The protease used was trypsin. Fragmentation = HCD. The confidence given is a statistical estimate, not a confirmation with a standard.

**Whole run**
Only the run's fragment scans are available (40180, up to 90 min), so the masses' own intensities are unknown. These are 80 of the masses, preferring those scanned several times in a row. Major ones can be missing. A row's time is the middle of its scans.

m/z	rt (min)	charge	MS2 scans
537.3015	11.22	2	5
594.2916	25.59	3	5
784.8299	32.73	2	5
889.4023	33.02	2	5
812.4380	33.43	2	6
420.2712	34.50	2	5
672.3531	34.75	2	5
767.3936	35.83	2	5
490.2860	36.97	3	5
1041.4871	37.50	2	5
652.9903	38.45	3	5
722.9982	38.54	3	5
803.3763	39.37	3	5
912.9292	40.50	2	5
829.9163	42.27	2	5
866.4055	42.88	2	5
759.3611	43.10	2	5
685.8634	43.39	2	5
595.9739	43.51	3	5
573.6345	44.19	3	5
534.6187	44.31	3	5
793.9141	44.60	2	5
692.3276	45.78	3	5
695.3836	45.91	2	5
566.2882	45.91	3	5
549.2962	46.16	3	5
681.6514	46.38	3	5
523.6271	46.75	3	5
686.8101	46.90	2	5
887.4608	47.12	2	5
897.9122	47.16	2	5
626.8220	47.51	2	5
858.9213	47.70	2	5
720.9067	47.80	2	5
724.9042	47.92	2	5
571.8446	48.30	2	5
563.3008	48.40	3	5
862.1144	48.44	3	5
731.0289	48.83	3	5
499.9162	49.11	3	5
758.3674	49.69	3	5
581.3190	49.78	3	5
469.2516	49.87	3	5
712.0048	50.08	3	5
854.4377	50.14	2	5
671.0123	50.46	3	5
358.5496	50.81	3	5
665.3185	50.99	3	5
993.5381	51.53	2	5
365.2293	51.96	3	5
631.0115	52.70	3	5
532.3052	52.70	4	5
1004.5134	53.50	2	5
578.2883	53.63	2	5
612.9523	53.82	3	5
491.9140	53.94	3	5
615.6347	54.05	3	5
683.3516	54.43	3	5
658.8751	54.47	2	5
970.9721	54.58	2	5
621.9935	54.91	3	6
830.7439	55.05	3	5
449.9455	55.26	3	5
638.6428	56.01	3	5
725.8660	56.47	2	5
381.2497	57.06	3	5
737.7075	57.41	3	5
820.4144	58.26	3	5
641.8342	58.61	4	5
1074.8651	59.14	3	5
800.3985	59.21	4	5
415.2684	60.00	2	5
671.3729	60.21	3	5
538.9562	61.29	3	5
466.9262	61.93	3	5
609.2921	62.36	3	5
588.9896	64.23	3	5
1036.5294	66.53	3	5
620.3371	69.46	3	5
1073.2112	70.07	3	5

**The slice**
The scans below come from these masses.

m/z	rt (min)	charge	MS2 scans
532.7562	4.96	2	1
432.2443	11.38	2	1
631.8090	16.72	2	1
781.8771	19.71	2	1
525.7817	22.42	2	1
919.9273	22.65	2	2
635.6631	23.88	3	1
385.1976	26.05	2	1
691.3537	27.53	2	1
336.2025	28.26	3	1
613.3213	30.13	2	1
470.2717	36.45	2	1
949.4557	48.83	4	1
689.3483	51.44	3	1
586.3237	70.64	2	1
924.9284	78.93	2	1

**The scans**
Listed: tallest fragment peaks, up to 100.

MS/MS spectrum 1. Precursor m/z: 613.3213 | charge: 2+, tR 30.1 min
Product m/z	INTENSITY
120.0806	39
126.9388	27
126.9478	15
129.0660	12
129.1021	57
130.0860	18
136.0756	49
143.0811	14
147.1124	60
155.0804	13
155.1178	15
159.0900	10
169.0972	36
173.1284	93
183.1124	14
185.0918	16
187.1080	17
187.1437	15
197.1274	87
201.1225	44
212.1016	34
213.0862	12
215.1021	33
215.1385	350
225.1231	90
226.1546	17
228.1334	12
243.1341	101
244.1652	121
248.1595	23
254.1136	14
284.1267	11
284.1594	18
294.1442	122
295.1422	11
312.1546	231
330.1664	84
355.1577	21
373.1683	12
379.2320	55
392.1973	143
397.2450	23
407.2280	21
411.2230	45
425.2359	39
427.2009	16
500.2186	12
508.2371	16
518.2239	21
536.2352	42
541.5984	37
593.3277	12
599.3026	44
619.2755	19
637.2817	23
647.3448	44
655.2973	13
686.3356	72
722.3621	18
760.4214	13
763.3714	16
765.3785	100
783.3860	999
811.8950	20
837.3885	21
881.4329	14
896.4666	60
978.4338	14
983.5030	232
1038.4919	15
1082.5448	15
Potential peptides:
#1 ELSLPSSTYTK (secure)
Fragment assignments: [(129.1021, "y1-H2O"), (130.0860, "y1-NH3"), (136.0756, "immonium Y"), (147.1124, "y1"), (173.1284, "int. LS-CO"), (183.1124, "int. LS-H2O"), (185.0918, "int. PS"), (201.1225, "int. LS"), (215.1385, "a2"), (225.1231, "b2-H2O"), (243.1341, "b2"), (248.1595, "y2"), (312.1546, "b3-H2O"), (330.1664, "b3"), (373.1683, "int. PSST"), (392.1973, "y7++"), (411.2230, "y3"), (425.2359, "b4-H2O"), (536.2352, "int. PSSTY"), (599.3026, "y5"), (637.2817, "int. PSSTYT"), (686.3356, "y6"), (765.3785, "y7-H2O"), (783.3860, "y7"), (896.4666, "y8"), (983.5030, "y9")]

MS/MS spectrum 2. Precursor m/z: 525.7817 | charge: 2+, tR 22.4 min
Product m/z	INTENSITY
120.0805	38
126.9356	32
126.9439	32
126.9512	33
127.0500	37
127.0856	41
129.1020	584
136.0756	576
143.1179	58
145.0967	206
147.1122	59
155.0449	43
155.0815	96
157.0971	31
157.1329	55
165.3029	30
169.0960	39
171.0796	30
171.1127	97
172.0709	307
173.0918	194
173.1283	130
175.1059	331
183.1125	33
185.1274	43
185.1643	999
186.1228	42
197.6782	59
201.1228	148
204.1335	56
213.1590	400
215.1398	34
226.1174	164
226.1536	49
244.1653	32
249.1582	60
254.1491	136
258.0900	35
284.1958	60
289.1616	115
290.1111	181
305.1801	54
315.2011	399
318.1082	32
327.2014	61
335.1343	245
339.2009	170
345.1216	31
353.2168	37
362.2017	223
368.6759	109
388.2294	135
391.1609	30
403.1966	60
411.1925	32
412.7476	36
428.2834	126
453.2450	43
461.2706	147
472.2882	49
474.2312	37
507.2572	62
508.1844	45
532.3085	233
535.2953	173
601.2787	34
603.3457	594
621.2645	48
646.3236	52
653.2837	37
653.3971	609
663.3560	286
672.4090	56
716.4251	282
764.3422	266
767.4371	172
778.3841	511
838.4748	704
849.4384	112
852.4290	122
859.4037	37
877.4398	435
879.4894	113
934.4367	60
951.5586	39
Potential peptides:
#1 GNYLAAVGTGK (secure)
Fragment assignments: [(129.1020, "y1-H2O"), (136.0756, "immonium Y"), (147.1122, "y1"), (155.0449, "b2-NH3"), (172.0709, "b2"), (186.1228, "y2-H2O"), (204.1335, "y2"), (305.1801, "y3"), (318.1082, "b3-NH3"), (335.1343, "b3"), (362.2017, "y4"), (461.2706, "y5"), (532.3085, "y6"), (603.3457, "y7"), (716.4251, "y8"), (879.4894, "y9")]

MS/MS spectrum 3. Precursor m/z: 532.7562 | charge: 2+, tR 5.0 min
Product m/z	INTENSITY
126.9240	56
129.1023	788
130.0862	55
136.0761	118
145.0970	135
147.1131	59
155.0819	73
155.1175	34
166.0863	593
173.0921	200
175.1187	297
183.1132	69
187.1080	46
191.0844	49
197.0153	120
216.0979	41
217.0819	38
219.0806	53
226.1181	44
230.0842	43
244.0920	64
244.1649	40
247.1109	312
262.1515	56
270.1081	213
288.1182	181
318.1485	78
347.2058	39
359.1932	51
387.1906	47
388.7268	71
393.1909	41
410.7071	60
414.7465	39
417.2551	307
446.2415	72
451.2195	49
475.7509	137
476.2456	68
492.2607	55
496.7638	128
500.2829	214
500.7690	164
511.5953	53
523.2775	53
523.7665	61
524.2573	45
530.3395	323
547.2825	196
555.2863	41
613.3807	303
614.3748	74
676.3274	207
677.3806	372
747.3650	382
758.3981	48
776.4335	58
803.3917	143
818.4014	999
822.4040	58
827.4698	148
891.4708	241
Potential peptides:
#1 VM[+15.9949]AAEAEATR (secure)
Fragment assignments: [(175.1187, "y1"), (183.1132, "b2-CH4SO"), (247.1109, "b2"), (318.1485, "b3"), (347.2058, "y3"), (476.2456, "y4"), (547.2825, "y5"), (676.3274, "y6"), (747.3650, "y7"), (818.4014, "y8")]

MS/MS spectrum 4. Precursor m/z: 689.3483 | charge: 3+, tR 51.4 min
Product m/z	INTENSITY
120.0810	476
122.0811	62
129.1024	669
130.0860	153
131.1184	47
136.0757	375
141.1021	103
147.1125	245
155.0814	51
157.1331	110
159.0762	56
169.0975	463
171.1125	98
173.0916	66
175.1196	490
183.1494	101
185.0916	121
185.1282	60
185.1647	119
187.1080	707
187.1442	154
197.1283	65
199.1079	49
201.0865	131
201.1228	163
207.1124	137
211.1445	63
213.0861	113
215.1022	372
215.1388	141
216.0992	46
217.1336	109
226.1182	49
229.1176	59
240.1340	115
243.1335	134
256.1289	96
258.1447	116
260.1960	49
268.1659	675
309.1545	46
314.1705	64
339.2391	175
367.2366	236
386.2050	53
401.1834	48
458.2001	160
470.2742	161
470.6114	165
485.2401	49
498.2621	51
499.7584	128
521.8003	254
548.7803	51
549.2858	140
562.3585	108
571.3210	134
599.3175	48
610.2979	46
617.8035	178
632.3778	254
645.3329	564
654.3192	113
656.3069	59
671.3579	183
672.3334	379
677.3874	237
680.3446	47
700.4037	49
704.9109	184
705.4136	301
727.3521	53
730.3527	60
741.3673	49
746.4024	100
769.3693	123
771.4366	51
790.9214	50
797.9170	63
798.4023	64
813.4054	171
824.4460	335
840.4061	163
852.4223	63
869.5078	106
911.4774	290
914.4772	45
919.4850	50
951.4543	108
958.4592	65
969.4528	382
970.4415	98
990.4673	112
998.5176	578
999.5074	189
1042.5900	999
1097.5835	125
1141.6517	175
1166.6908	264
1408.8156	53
Potential peptides:
#1 [+42.0106]-ADDKPSLAEVSSFDSSKLK (secure)
Fragment assignments: [(120.0810, "immonium F"), (129.1024, "y1-H2O"), (130.0860, "y1-NH3"), (147.1125, "y1"), (201.0865, "a2"), (260.1960, "y2"), (314.1705, "int. LAE"), (499.7584, "y9++"), (549.2858, "y10++"), (562.3585, "y5"), (677.3874, "y6"), (769.3693, "b7"), (797.9170, "y15++"), (824.4460, "y7"), (840.4061, "b8"), (911.4774, "y8"), (919.4850, "y17++"), (951.4543, "b9-H2O"), (969.4528, "b9"), (998.5176, "y9"), (1097.5835, "y10")]

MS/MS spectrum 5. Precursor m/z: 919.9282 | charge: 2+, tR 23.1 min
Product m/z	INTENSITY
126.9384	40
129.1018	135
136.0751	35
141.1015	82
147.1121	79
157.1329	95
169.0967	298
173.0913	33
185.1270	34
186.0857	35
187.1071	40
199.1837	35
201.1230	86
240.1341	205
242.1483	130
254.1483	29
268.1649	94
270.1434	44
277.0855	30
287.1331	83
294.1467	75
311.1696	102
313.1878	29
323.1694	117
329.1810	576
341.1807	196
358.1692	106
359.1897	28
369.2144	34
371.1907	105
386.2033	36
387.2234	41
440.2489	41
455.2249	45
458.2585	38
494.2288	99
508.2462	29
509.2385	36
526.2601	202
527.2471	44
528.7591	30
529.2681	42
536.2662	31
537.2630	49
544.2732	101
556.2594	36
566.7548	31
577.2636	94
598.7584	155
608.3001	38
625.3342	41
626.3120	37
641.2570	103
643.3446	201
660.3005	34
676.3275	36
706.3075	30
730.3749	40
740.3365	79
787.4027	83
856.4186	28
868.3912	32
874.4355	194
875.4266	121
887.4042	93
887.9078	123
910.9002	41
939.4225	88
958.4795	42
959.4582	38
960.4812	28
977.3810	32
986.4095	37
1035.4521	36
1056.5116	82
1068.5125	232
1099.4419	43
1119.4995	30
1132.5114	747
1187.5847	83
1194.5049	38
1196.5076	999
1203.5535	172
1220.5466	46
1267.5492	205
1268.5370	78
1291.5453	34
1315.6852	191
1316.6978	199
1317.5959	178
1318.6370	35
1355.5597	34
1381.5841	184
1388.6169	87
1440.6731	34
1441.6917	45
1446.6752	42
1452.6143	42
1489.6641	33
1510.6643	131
Potential peptides:
#1 VSVTANAPC[+57.0215]AQVM[+15.9949]AEM[+15.9949]K (secure)
Fragment assignments: [(129.1018, "y1-H2O"), (147.1121, "y1"), (169.0967, "b2-H2O"), (187.1071, "b2"), (268.1649, "b3-H2O"), (287.1331, "int. TAN"), (294.1467, "y2"), (358.1692, "int. TANA"), (359.1897, "y3-CH4SO"), (369.2144, "b4-H2O"), (386.2033, "int. VTAN"), (387.2234, "b4"), (440.2489, "b5-H2O"), (458.2585, "b5"), (494.2288, "y4"), (566.7548, "y10-CH4SO++"), (577.2636, "y5-CH4SO"), (598.7584, "y10++"), (625.3342, "b7-H2O"), (626.3120, "b7-NH3"), (641.2570, "y5"), (643.3446, "b7"), (676.3275, "y6-CH4SO"), (740.3365, "y6"), (868.3912, "y7"), (875.4266, "y8-CH4SO"), (939.4225, "y8"), (1035.4521, "y9-CH4SO"), (1099.4419, "y9"), (1132.5114, "y10-CH4SO"), (1196.5076, "y10"), (1203.5535, "y11-CH4SO"), (1267.5492, "y11"), (1317.5959, "y12-CH4SO"), (1381.5841, "y12"), (1388.6169, "y13-CH4SO"), (1452.6143, "y13"), (1489.6641, "y14-CH4SO")]

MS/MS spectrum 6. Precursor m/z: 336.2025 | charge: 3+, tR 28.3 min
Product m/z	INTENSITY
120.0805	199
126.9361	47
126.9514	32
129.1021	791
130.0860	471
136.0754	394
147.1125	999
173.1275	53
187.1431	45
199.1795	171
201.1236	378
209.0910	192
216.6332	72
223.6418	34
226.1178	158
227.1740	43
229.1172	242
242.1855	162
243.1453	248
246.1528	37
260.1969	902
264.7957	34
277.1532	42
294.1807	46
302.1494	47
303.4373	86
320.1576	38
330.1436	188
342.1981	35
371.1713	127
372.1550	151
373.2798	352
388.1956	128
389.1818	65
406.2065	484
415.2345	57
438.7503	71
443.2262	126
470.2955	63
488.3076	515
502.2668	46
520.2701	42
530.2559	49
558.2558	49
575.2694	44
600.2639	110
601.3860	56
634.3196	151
Potential peptides:
#1 NKYLDILK (probable)
Fragment assignments: [(129.1021, "y1-H2O"), (130.0860, "y1-NH3"), (136.0754, "immonium Y"), (147.1125, "y1"), (187.1431, "y3++"), (199.1795, "int. IL-CO"), (201.1236, "int. LD-CO"), (226.1178, "b2-NH3"), (227.1740, "int. IL"), (229.1172, "int. LD"), (242.1855, "y2-H2O"), (243.1453, "b2"), (260.1969, "y2"), (277.1532, "int. YL"), (373.2798, "y3"), (388.1956, "b3-H2O"), (389.1818, "b3-NH3"), (406.2065, "b3"), (470.2955, "y4-H2O"), (488.3076, "y4"), (502.2668, "b4-NH3"), (601.3860, "y5"), (634.3196, "b5")]

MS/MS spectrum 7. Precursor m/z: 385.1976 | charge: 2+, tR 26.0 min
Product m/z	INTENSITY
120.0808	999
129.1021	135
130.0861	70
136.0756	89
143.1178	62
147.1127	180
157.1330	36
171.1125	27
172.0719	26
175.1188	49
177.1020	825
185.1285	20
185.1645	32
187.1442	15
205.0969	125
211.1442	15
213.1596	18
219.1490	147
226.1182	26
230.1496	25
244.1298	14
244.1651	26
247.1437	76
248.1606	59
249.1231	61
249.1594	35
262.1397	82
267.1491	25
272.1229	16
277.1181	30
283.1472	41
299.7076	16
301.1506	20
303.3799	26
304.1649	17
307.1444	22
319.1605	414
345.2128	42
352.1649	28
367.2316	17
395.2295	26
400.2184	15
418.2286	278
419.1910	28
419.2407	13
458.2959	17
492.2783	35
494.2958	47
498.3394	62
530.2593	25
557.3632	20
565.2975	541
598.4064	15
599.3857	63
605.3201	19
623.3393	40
Potential peptides:
#1 GFFVGDK (favoured)
Fragment assignments: [(120.0808, "immonium F"), (129.1021, "y1-H2O"), (130.0861, "y1-NH3"), (147.1127, "y1"), (177.1020, "a2"), (205.0969, "b2"), (219.1490, "int. FV-CO"), (244.1298, "y2-H2O"), (247.1437, "int. FV"), (262.1397, "y2"), (272.1229, "int. VGD"), (301.1506, "y3-H2O"), (304.1649, "int. FVG"), (319.1605, "y3"), (352.1649, "b3"), (400.2184, "y4-H2O"), (418.2286, "y4"), (419.1910, "int. FVGD"), (565.2975, "y5")]

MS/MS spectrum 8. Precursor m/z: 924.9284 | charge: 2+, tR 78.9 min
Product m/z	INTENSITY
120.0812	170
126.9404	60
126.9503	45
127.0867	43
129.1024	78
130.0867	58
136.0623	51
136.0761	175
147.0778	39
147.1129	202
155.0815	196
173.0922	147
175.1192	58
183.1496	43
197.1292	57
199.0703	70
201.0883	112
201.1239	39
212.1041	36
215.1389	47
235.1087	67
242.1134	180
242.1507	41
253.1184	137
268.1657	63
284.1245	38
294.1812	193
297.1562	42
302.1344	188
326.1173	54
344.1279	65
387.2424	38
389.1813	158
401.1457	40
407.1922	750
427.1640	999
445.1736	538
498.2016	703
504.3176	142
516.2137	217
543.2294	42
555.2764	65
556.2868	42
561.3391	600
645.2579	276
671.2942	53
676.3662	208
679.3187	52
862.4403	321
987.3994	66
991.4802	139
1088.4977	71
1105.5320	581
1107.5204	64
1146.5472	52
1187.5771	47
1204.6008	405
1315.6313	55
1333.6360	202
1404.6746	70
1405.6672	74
Potential peptides:
#1 C[+39.9949]SLTAEVNEWDGPLFK (favoured)
Fragment assignments: [(120.0812, "immonium F"), (127.0867, "int. GP-CO"), (129.1024, "y1-H2O"), (130.0867, "y1-NH3"), (147.1129, "y1"), (155.0815, "int. GP"), (173.0922, "int. TA"), (197.1292, "int. LT-H2O"), (201.0883, "int. AE"), (201.1239, "int. SL"), (215.1389, "int. LT"), (268.1657, "int. GPL"), (284.1245, "int. TAE-H2O"), (294.1812, "y2"), (302.1344, "int. TAE"), (326.1173, "b3-H2O"), (344.1279, "b3"), (427.1640, "b4-H2O"), (445.1736, "b4"), (498.2016, "b5-H2O"), (504.3176, "y4"), (516.2137, "b5"), (561.3391, "y5"), (645.2579, "b6"), (676.3662, "y6"), (862.4403, "y7"), (987.3994, "b9"), (991.4802, "y8"), (1088.4977, "y9-NH3"), (1105.5320, "y9"), (1187.5771, "y10-NH3"), (1204.6008, "y10"), (1315.6313, "y11-H2O"), (1333.6360, "y11"), (1404.6746, "y12"), (1405.6672, "y12 13C")]

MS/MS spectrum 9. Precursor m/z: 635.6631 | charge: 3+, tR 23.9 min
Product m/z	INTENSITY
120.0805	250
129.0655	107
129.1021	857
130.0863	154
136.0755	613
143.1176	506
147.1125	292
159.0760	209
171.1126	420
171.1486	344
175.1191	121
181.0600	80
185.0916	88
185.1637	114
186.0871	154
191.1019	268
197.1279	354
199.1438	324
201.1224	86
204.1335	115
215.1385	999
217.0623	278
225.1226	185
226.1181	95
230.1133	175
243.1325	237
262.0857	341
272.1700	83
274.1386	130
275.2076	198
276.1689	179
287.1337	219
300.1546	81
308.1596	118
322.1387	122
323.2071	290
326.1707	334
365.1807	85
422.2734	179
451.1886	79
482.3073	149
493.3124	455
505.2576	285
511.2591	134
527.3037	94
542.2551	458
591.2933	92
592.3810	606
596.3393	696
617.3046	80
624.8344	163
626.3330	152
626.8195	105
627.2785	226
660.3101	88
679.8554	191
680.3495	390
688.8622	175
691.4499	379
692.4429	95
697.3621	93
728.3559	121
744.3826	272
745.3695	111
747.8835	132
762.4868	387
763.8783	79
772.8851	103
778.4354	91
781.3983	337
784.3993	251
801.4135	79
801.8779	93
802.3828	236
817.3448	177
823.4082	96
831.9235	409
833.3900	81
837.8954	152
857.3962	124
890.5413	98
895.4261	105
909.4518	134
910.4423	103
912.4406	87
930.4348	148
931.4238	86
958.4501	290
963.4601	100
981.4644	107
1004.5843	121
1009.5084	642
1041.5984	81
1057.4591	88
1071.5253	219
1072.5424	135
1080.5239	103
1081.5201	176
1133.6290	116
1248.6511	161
Potential peptides:
#1 ELTGQQDENQAVVAFKK (secure)
Fragment assignments: [(120.0805, "immonium F"), (129.1021, "y1-H2O"), (130.0863, "y1-NH3"), (147.1125, "y1"), (215.1385, "a2"), (225.1226, "b2-H2O"), (243.1325, "b2"), (275.2076, "y2"), (287.1337, "int. TGQ"), (326.1707, "b3-H2O"), (422.2734, "y3"), (493.3124, "y4"), (592.3810, "y5"), (624.8344, "y11++"), (679.8554, "y12-H2O++"), (680.3495, "y12-NH3++"), (688.8622, "y12++"), (691.4499, "y6"), (744.3826, "y13-NH3++"), (762.4868, "y7"), (772.8851, "y14-NH3++"), (781.3983, "y14++"), (823.4082, "y15-NH3++"), (831.9235, "y15++"), (890.5413, "y8"), (1004.5843, "y9"), (1133.6290, "y10"), (1248.6511, "y11")]
Likely interfering peptide: M[+15.9949]NPQSAFFQGK/2 at m/z 635.80, with y2 204.1335, b2 262.0857, y5 626.3330, y6 697.3621, y7 784.3993, y9 1009.5084

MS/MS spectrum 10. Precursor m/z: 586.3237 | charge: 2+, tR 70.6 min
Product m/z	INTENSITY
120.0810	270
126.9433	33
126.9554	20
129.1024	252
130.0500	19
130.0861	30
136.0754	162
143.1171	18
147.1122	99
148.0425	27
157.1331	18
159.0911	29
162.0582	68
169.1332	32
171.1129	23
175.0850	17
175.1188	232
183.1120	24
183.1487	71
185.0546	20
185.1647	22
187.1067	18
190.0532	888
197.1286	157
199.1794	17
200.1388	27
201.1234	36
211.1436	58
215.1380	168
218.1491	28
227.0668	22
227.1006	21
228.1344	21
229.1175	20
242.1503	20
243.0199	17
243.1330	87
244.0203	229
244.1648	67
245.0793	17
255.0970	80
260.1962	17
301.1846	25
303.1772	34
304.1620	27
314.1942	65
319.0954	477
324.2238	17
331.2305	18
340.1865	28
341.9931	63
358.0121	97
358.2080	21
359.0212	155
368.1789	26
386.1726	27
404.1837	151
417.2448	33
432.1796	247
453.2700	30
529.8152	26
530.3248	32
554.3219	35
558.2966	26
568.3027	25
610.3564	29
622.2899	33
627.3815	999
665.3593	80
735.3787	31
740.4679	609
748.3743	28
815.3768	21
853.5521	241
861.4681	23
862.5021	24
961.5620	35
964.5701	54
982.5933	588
Potential peptides:
#1 [+42.0106]-M[+15.9949]EILPILER (secure)
Fragment assignments: [(162.0582, "a1"), (175.1188, "y1"), (183.1487, "int. LP-CO"), (190.0532, "b1"), (211.1436, "int. LP"), (215.1380, "int. EI-CO"), (243.1330, "int. EI"), (255.0970, "b2-CH4SO"), (304.1620, "y2"), (314.1942, "y5++"), (319.0954, "b2"), (368.1789, "b3-CH4SO"), (404.1837, "a3"), (417.2448, "y3"), (432.1796, "b3"), (453.2700, "int. EILP"), (530.3248, "y4"), (554.3219, "precursor-CH4SO++"), (610.3564, "y5-NH3"), (627.3815, "y5"), (740.4679, "y6"), (853.5521, "y7"), (982.5933, "y8")]

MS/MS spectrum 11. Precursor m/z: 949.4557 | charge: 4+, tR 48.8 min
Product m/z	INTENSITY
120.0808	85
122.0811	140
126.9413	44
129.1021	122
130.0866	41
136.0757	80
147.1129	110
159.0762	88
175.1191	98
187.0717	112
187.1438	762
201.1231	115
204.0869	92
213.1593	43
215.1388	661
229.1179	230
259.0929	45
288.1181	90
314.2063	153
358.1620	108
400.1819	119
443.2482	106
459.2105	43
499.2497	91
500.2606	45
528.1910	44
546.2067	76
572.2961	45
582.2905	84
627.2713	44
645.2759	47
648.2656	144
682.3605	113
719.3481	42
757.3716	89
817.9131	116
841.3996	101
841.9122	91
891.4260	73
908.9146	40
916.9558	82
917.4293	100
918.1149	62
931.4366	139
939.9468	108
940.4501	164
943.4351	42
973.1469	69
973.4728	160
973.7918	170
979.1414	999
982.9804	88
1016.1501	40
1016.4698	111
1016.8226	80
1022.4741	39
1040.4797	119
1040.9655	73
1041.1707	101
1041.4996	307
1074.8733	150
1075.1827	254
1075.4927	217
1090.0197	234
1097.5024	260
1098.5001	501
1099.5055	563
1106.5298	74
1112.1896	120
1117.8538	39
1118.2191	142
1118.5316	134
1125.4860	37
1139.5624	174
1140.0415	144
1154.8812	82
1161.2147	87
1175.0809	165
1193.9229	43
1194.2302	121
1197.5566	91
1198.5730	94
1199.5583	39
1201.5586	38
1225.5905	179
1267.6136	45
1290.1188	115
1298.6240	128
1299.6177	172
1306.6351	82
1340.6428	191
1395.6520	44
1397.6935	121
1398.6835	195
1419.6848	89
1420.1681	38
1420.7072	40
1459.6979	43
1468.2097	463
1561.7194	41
Potential peptides:
#1 TIVEETGEPSATETAVVDNTDKESTERAEVTEVEK as its M+1 isotope (secure)
Fragment assignments: [(129.1021, "y1-H2O"), (130.0866, "y1-NH3"), (147.1129, "y1"), (159.0762, "int. TG"), (187.0717, "int. GE"), (187.1438, "a2"), (201.1231, "int. VT"), (213.1593, "int. IV"), (215.1388, "b2"), (229.1179, "int. VE"), (259.0929, "int. EE"), (288.1181, "int. ETG"), (314.2063, "b3"), (358.1620, "int. VEE"), (443.2482, "b4"), (459.2105, "int. VEET"), (572.2961, "b5"), (817.9131, "y14++"), (841.3996, "b8-H2O"), (916.9558, "y16-H2O++"), (917.4293, "y16-NH3++"), (979.1414, "y27+++"), (982.9804, "y17++"), (1040.4797, "y18++"), (1041.1707, "y29+++"), (1041.4996, "y29+++ 13C"), (1090.0197, "y19++"), (1097.5024, "b31+++"), (1117.8538, "y31+++"), (1139.5624, "y20++"), (1175.0809, "y21++"), (1197.5566, "b12-H2O"), (1225.5905, "y22++"), (1290.1188, "y23++"), (1340.6428, "y24++"), (1419.6848, "y26++"), (1459.6979, "y27-NH3++"), (1468.2097, "y27++")]

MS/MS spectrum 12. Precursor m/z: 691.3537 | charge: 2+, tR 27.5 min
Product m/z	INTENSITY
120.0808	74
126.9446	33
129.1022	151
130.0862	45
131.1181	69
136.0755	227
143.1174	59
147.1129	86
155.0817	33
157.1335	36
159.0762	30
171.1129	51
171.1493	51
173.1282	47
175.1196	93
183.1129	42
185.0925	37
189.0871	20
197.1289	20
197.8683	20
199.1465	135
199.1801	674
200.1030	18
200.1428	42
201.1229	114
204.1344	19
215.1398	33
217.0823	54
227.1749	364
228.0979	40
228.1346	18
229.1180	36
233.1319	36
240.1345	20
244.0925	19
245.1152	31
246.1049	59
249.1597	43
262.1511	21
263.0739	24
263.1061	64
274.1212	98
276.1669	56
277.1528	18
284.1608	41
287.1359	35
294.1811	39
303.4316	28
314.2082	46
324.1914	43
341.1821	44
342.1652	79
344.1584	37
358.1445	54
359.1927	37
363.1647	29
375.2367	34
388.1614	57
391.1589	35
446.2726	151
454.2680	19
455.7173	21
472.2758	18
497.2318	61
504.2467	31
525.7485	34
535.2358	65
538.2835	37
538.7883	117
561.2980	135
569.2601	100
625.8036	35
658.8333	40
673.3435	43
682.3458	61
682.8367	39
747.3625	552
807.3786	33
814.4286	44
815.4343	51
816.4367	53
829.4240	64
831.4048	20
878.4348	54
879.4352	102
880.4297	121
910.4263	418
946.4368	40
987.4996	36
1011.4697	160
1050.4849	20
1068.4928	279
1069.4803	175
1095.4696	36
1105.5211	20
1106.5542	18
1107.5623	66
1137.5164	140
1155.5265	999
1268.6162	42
Potential peptides:
#1 LLSGTYGEDAVTR (secure)
Fragment assignments: [(136.0755, "immonium Y"), (143.1174, "int. AV-CO"), (159.0762, "int. GT"), (171.1129, "int. AV"), (173.1282, "int. LS-CO"), (175.1196, "y1"), (183.1129, "int. LS-H2O"), (199.1801, "a2"), (201.1229, "int. LS"), (227.1749, "b2"), (276.1669, "y2"), (314.2082, "b3"), (359.1927, "int. LSGT"), (375.2367, "y3"), (446.2726, "y4"), (454.2680, "b5-H2O"), (455.7173, "y8++"), (472.2758, "b5"), (497.2318, "y9-H2O++"), (525.7485, "y10-H2O++"), (561.2980, "y5"), (569.2601, "y11-H2O++"), (625.8036, "y12-H2O++"), (682.3458, "precursor-H2O++"), (682.8367, "precursor-NH3++"), (747.3625, "y7"), (910.4263, "y8"), (1011.4697, "y9"), (1050.4849, "y10-H2O"), (1068.4928, "y10"), (1137.5164, "y11-H2O"), (1155.5265, "y11"), (1268.6162, "y12")]

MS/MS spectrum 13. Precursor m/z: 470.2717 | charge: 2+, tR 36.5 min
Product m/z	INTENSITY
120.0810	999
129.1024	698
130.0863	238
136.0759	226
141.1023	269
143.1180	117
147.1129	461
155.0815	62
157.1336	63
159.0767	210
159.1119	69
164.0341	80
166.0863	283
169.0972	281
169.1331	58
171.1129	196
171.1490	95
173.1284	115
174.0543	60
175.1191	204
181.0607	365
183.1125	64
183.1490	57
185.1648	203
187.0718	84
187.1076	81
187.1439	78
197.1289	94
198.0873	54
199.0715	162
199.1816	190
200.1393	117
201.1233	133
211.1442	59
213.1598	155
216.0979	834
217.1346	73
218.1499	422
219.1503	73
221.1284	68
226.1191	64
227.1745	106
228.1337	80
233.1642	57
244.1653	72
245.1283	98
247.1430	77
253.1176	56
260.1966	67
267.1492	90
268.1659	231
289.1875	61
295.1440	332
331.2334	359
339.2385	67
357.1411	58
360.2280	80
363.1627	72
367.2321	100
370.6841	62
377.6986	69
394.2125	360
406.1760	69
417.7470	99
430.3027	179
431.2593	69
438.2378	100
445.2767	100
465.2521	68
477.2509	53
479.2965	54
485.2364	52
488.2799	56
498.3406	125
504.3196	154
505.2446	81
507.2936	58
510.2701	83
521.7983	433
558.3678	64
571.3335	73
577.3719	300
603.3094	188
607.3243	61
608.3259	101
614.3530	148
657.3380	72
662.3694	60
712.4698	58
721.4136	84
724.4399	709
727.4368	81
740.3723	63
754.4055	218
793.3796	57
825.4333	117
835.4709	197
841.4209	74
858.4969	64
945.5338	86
Potential peptides:
#1 SQFFVIAK (probable)
Fragment assignments: [(120.0810, "immonium F"), (129.1024, "y1-H2O"), (130.0863, "y1-NH3"), (147.1129, "y1"), (198.0873, "b2-H2O"), (199.0715, "b2-NH3"), (200.1393, "y2-H2O"), (201.1233, "y2-NH3"), (216.0979, "b2"), (218.1499, "y2"), (289.1875, "y5++"), (331.2334, "y3"), (360.2280, "int. FVI"), (363.1627, "b3"), (394.2125, "int. FFV"), (430.3027, "y4"), (507.2936, "int. FFVI"), (577.3719, "y5"), (724.4399, "y6"), (835.4709, "y7-NH3")]

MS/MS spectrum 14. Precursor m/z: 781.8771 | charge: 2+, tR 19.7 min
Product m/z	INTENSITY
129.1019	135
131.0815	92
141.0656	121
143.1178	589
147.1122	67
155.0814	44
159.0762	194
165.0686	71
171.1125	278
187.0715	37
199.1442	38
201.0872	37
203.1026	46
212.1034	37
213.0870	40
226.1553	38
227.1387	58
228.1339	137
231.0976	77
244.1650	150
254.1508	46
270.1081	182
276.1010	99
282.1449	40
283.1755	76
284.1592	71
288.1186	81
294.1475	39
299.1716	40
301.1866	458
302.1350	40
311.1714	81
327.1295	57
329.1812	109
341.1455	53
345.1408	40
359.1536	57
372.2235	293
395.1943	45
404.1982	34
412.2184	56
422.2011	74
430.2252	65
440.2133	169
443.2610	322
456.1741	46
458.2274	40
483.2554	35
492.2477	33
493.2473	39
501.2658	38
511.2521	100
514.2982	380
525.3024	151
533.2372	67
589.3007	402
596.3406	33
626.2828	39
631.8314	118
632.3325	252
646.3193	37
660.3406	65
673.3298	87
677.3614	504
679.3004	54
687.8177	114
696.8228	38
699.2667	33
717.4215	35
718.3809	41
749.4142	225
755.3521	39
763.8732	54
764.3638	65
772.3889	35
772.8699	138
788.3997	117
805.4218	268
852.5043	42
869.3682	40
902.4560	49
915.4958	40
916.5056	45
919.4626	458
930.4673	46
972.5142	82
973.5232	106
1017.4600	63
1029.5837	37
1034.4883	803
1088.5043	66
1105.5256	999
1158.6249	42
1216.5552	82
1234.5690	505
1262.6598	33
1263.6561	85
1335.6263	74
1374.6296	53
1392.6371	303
Potential peptides: unidentified

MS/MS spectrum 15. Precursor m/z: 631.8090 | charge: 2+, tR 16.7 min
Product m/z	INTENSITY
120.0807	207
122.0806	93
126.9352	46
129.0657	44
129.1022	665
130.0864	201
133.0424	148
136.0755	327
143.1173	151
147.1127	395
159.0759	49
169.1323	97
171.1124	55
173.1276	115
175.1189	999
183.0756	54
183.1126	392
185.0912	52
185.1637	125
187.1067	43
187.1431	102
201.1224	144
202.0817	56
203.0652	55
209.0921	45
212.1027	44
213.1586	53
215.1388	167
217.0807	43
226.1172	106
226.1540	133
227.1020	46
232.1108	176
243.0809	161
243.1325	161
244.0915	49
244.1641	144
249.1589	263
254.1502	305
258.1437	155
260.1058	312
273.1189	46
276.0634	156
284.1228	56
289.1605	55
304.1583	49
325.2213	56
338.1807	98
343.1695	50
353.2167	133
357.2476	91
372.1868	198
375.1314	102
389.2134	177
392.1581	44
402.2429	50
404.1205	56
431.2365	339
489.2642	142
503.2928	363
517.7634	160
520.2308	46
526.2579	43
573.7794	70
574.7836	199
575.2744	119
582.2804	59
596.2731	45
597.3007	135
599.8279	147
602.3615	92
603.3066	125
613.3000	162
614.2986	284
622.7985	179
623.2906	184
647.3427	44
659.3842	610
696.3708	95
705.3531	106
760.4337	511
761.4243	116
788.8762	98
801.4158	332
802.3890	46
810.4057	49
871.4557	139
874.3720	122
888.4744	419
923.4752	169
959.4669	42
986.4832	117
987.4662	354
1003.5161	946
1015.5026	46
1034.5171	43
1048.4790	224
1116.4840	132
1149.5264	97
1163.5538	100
Potential peptides:
#1 VC[+57.0215]DQTGVTLNR (secure)
Fragment assignments: [(133.0424, "immonium C(cam)"), (175.1189, "y1"), (232.1108, "a2"), (258.1437, "int. TGV"), (260.1058, "b2"), (289.1605, "y2"), (375.1314, "b3"), (402.2429, "y3"), (404.1205, "int. C[+57.0215]DQ"), (503.2928, "y4"), (582.2804, "y10++"), (602.3615, "y5"), (622.7985, "precursor-H2O++"), (623.2906, "precursor-NH3++"), (659.3842, "y6"), (760.4337, "y7"), (871.4557, "y8-NH3"), (888.4744, "y8"), (986.4832, "y9-NH3"), (1003.5161, "y9"), (1163.5538, "y10")]

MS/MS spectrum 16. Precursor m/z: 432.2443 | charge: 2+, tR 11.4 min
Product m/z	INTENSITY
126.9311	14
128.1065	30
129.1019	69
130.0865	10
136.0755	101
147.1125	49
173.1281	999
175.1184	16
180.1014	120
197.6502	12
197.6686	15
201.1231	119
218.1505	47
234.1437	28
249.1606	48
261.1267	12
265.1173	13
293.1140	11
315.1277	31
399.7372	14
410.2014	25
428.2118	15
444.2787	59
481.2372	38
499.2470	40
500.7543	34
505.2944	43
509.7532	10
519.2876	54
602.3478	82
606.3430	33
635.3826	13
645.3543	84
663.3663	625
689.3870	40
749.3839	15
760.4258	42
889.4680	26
Potential peptides:
#1 SIGTSSLAK (secure)
Fragment assignments: [(129.1019, "y1-H2O"), (130.0865, "y1-NH3"), (147.1125, "y1"), (173.1281, "a2"), (201.1231, "b2"), (218.1505, "y2"), (428.2118, "b5-H2O"), (505.2944, "y5"), (606.3430, "y6"), (645.3543, "y7-H2O"), (663.3663, "y7")]

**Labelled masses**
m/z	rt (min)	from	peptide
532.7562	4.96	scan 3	VM[+15.9949]AAEAEATR
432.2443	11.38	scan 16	SIGTSSLAK
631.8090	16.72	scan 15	VC[+57.0215]DQTGVTLNR
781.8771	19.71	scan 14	not assigned
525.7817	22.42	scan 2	GNYLAAVGTGK
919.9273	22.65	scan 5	VSVTANAPC[+57.0215]AQVM[+15.9949]AEM[+15.9949]K
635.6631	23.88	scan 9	ELTGQQDENQAVVAFKK
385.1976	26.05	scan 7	GFFVGDK (uncertain)
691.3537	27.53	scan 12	LLSGTYGEDAVTR
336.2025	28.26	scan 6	NKYLDILK
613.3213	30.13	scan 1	ELSLPSSTYTK
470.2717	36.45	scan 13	SQFFVIAK
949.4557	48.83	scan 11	TIVEETGEPSATETAVVDNTDKESTERAEVTEVEK as its M+1 isotope
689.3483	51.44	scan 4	[+42.0106]-ADDKPSLAEVSSFDSSKLK
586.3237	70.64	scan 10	[+42.0106]-M[+15.9949]EILPILER
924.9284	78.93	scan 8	C[+39.9949]SLTAEVNEWDGPLFK (uncertain)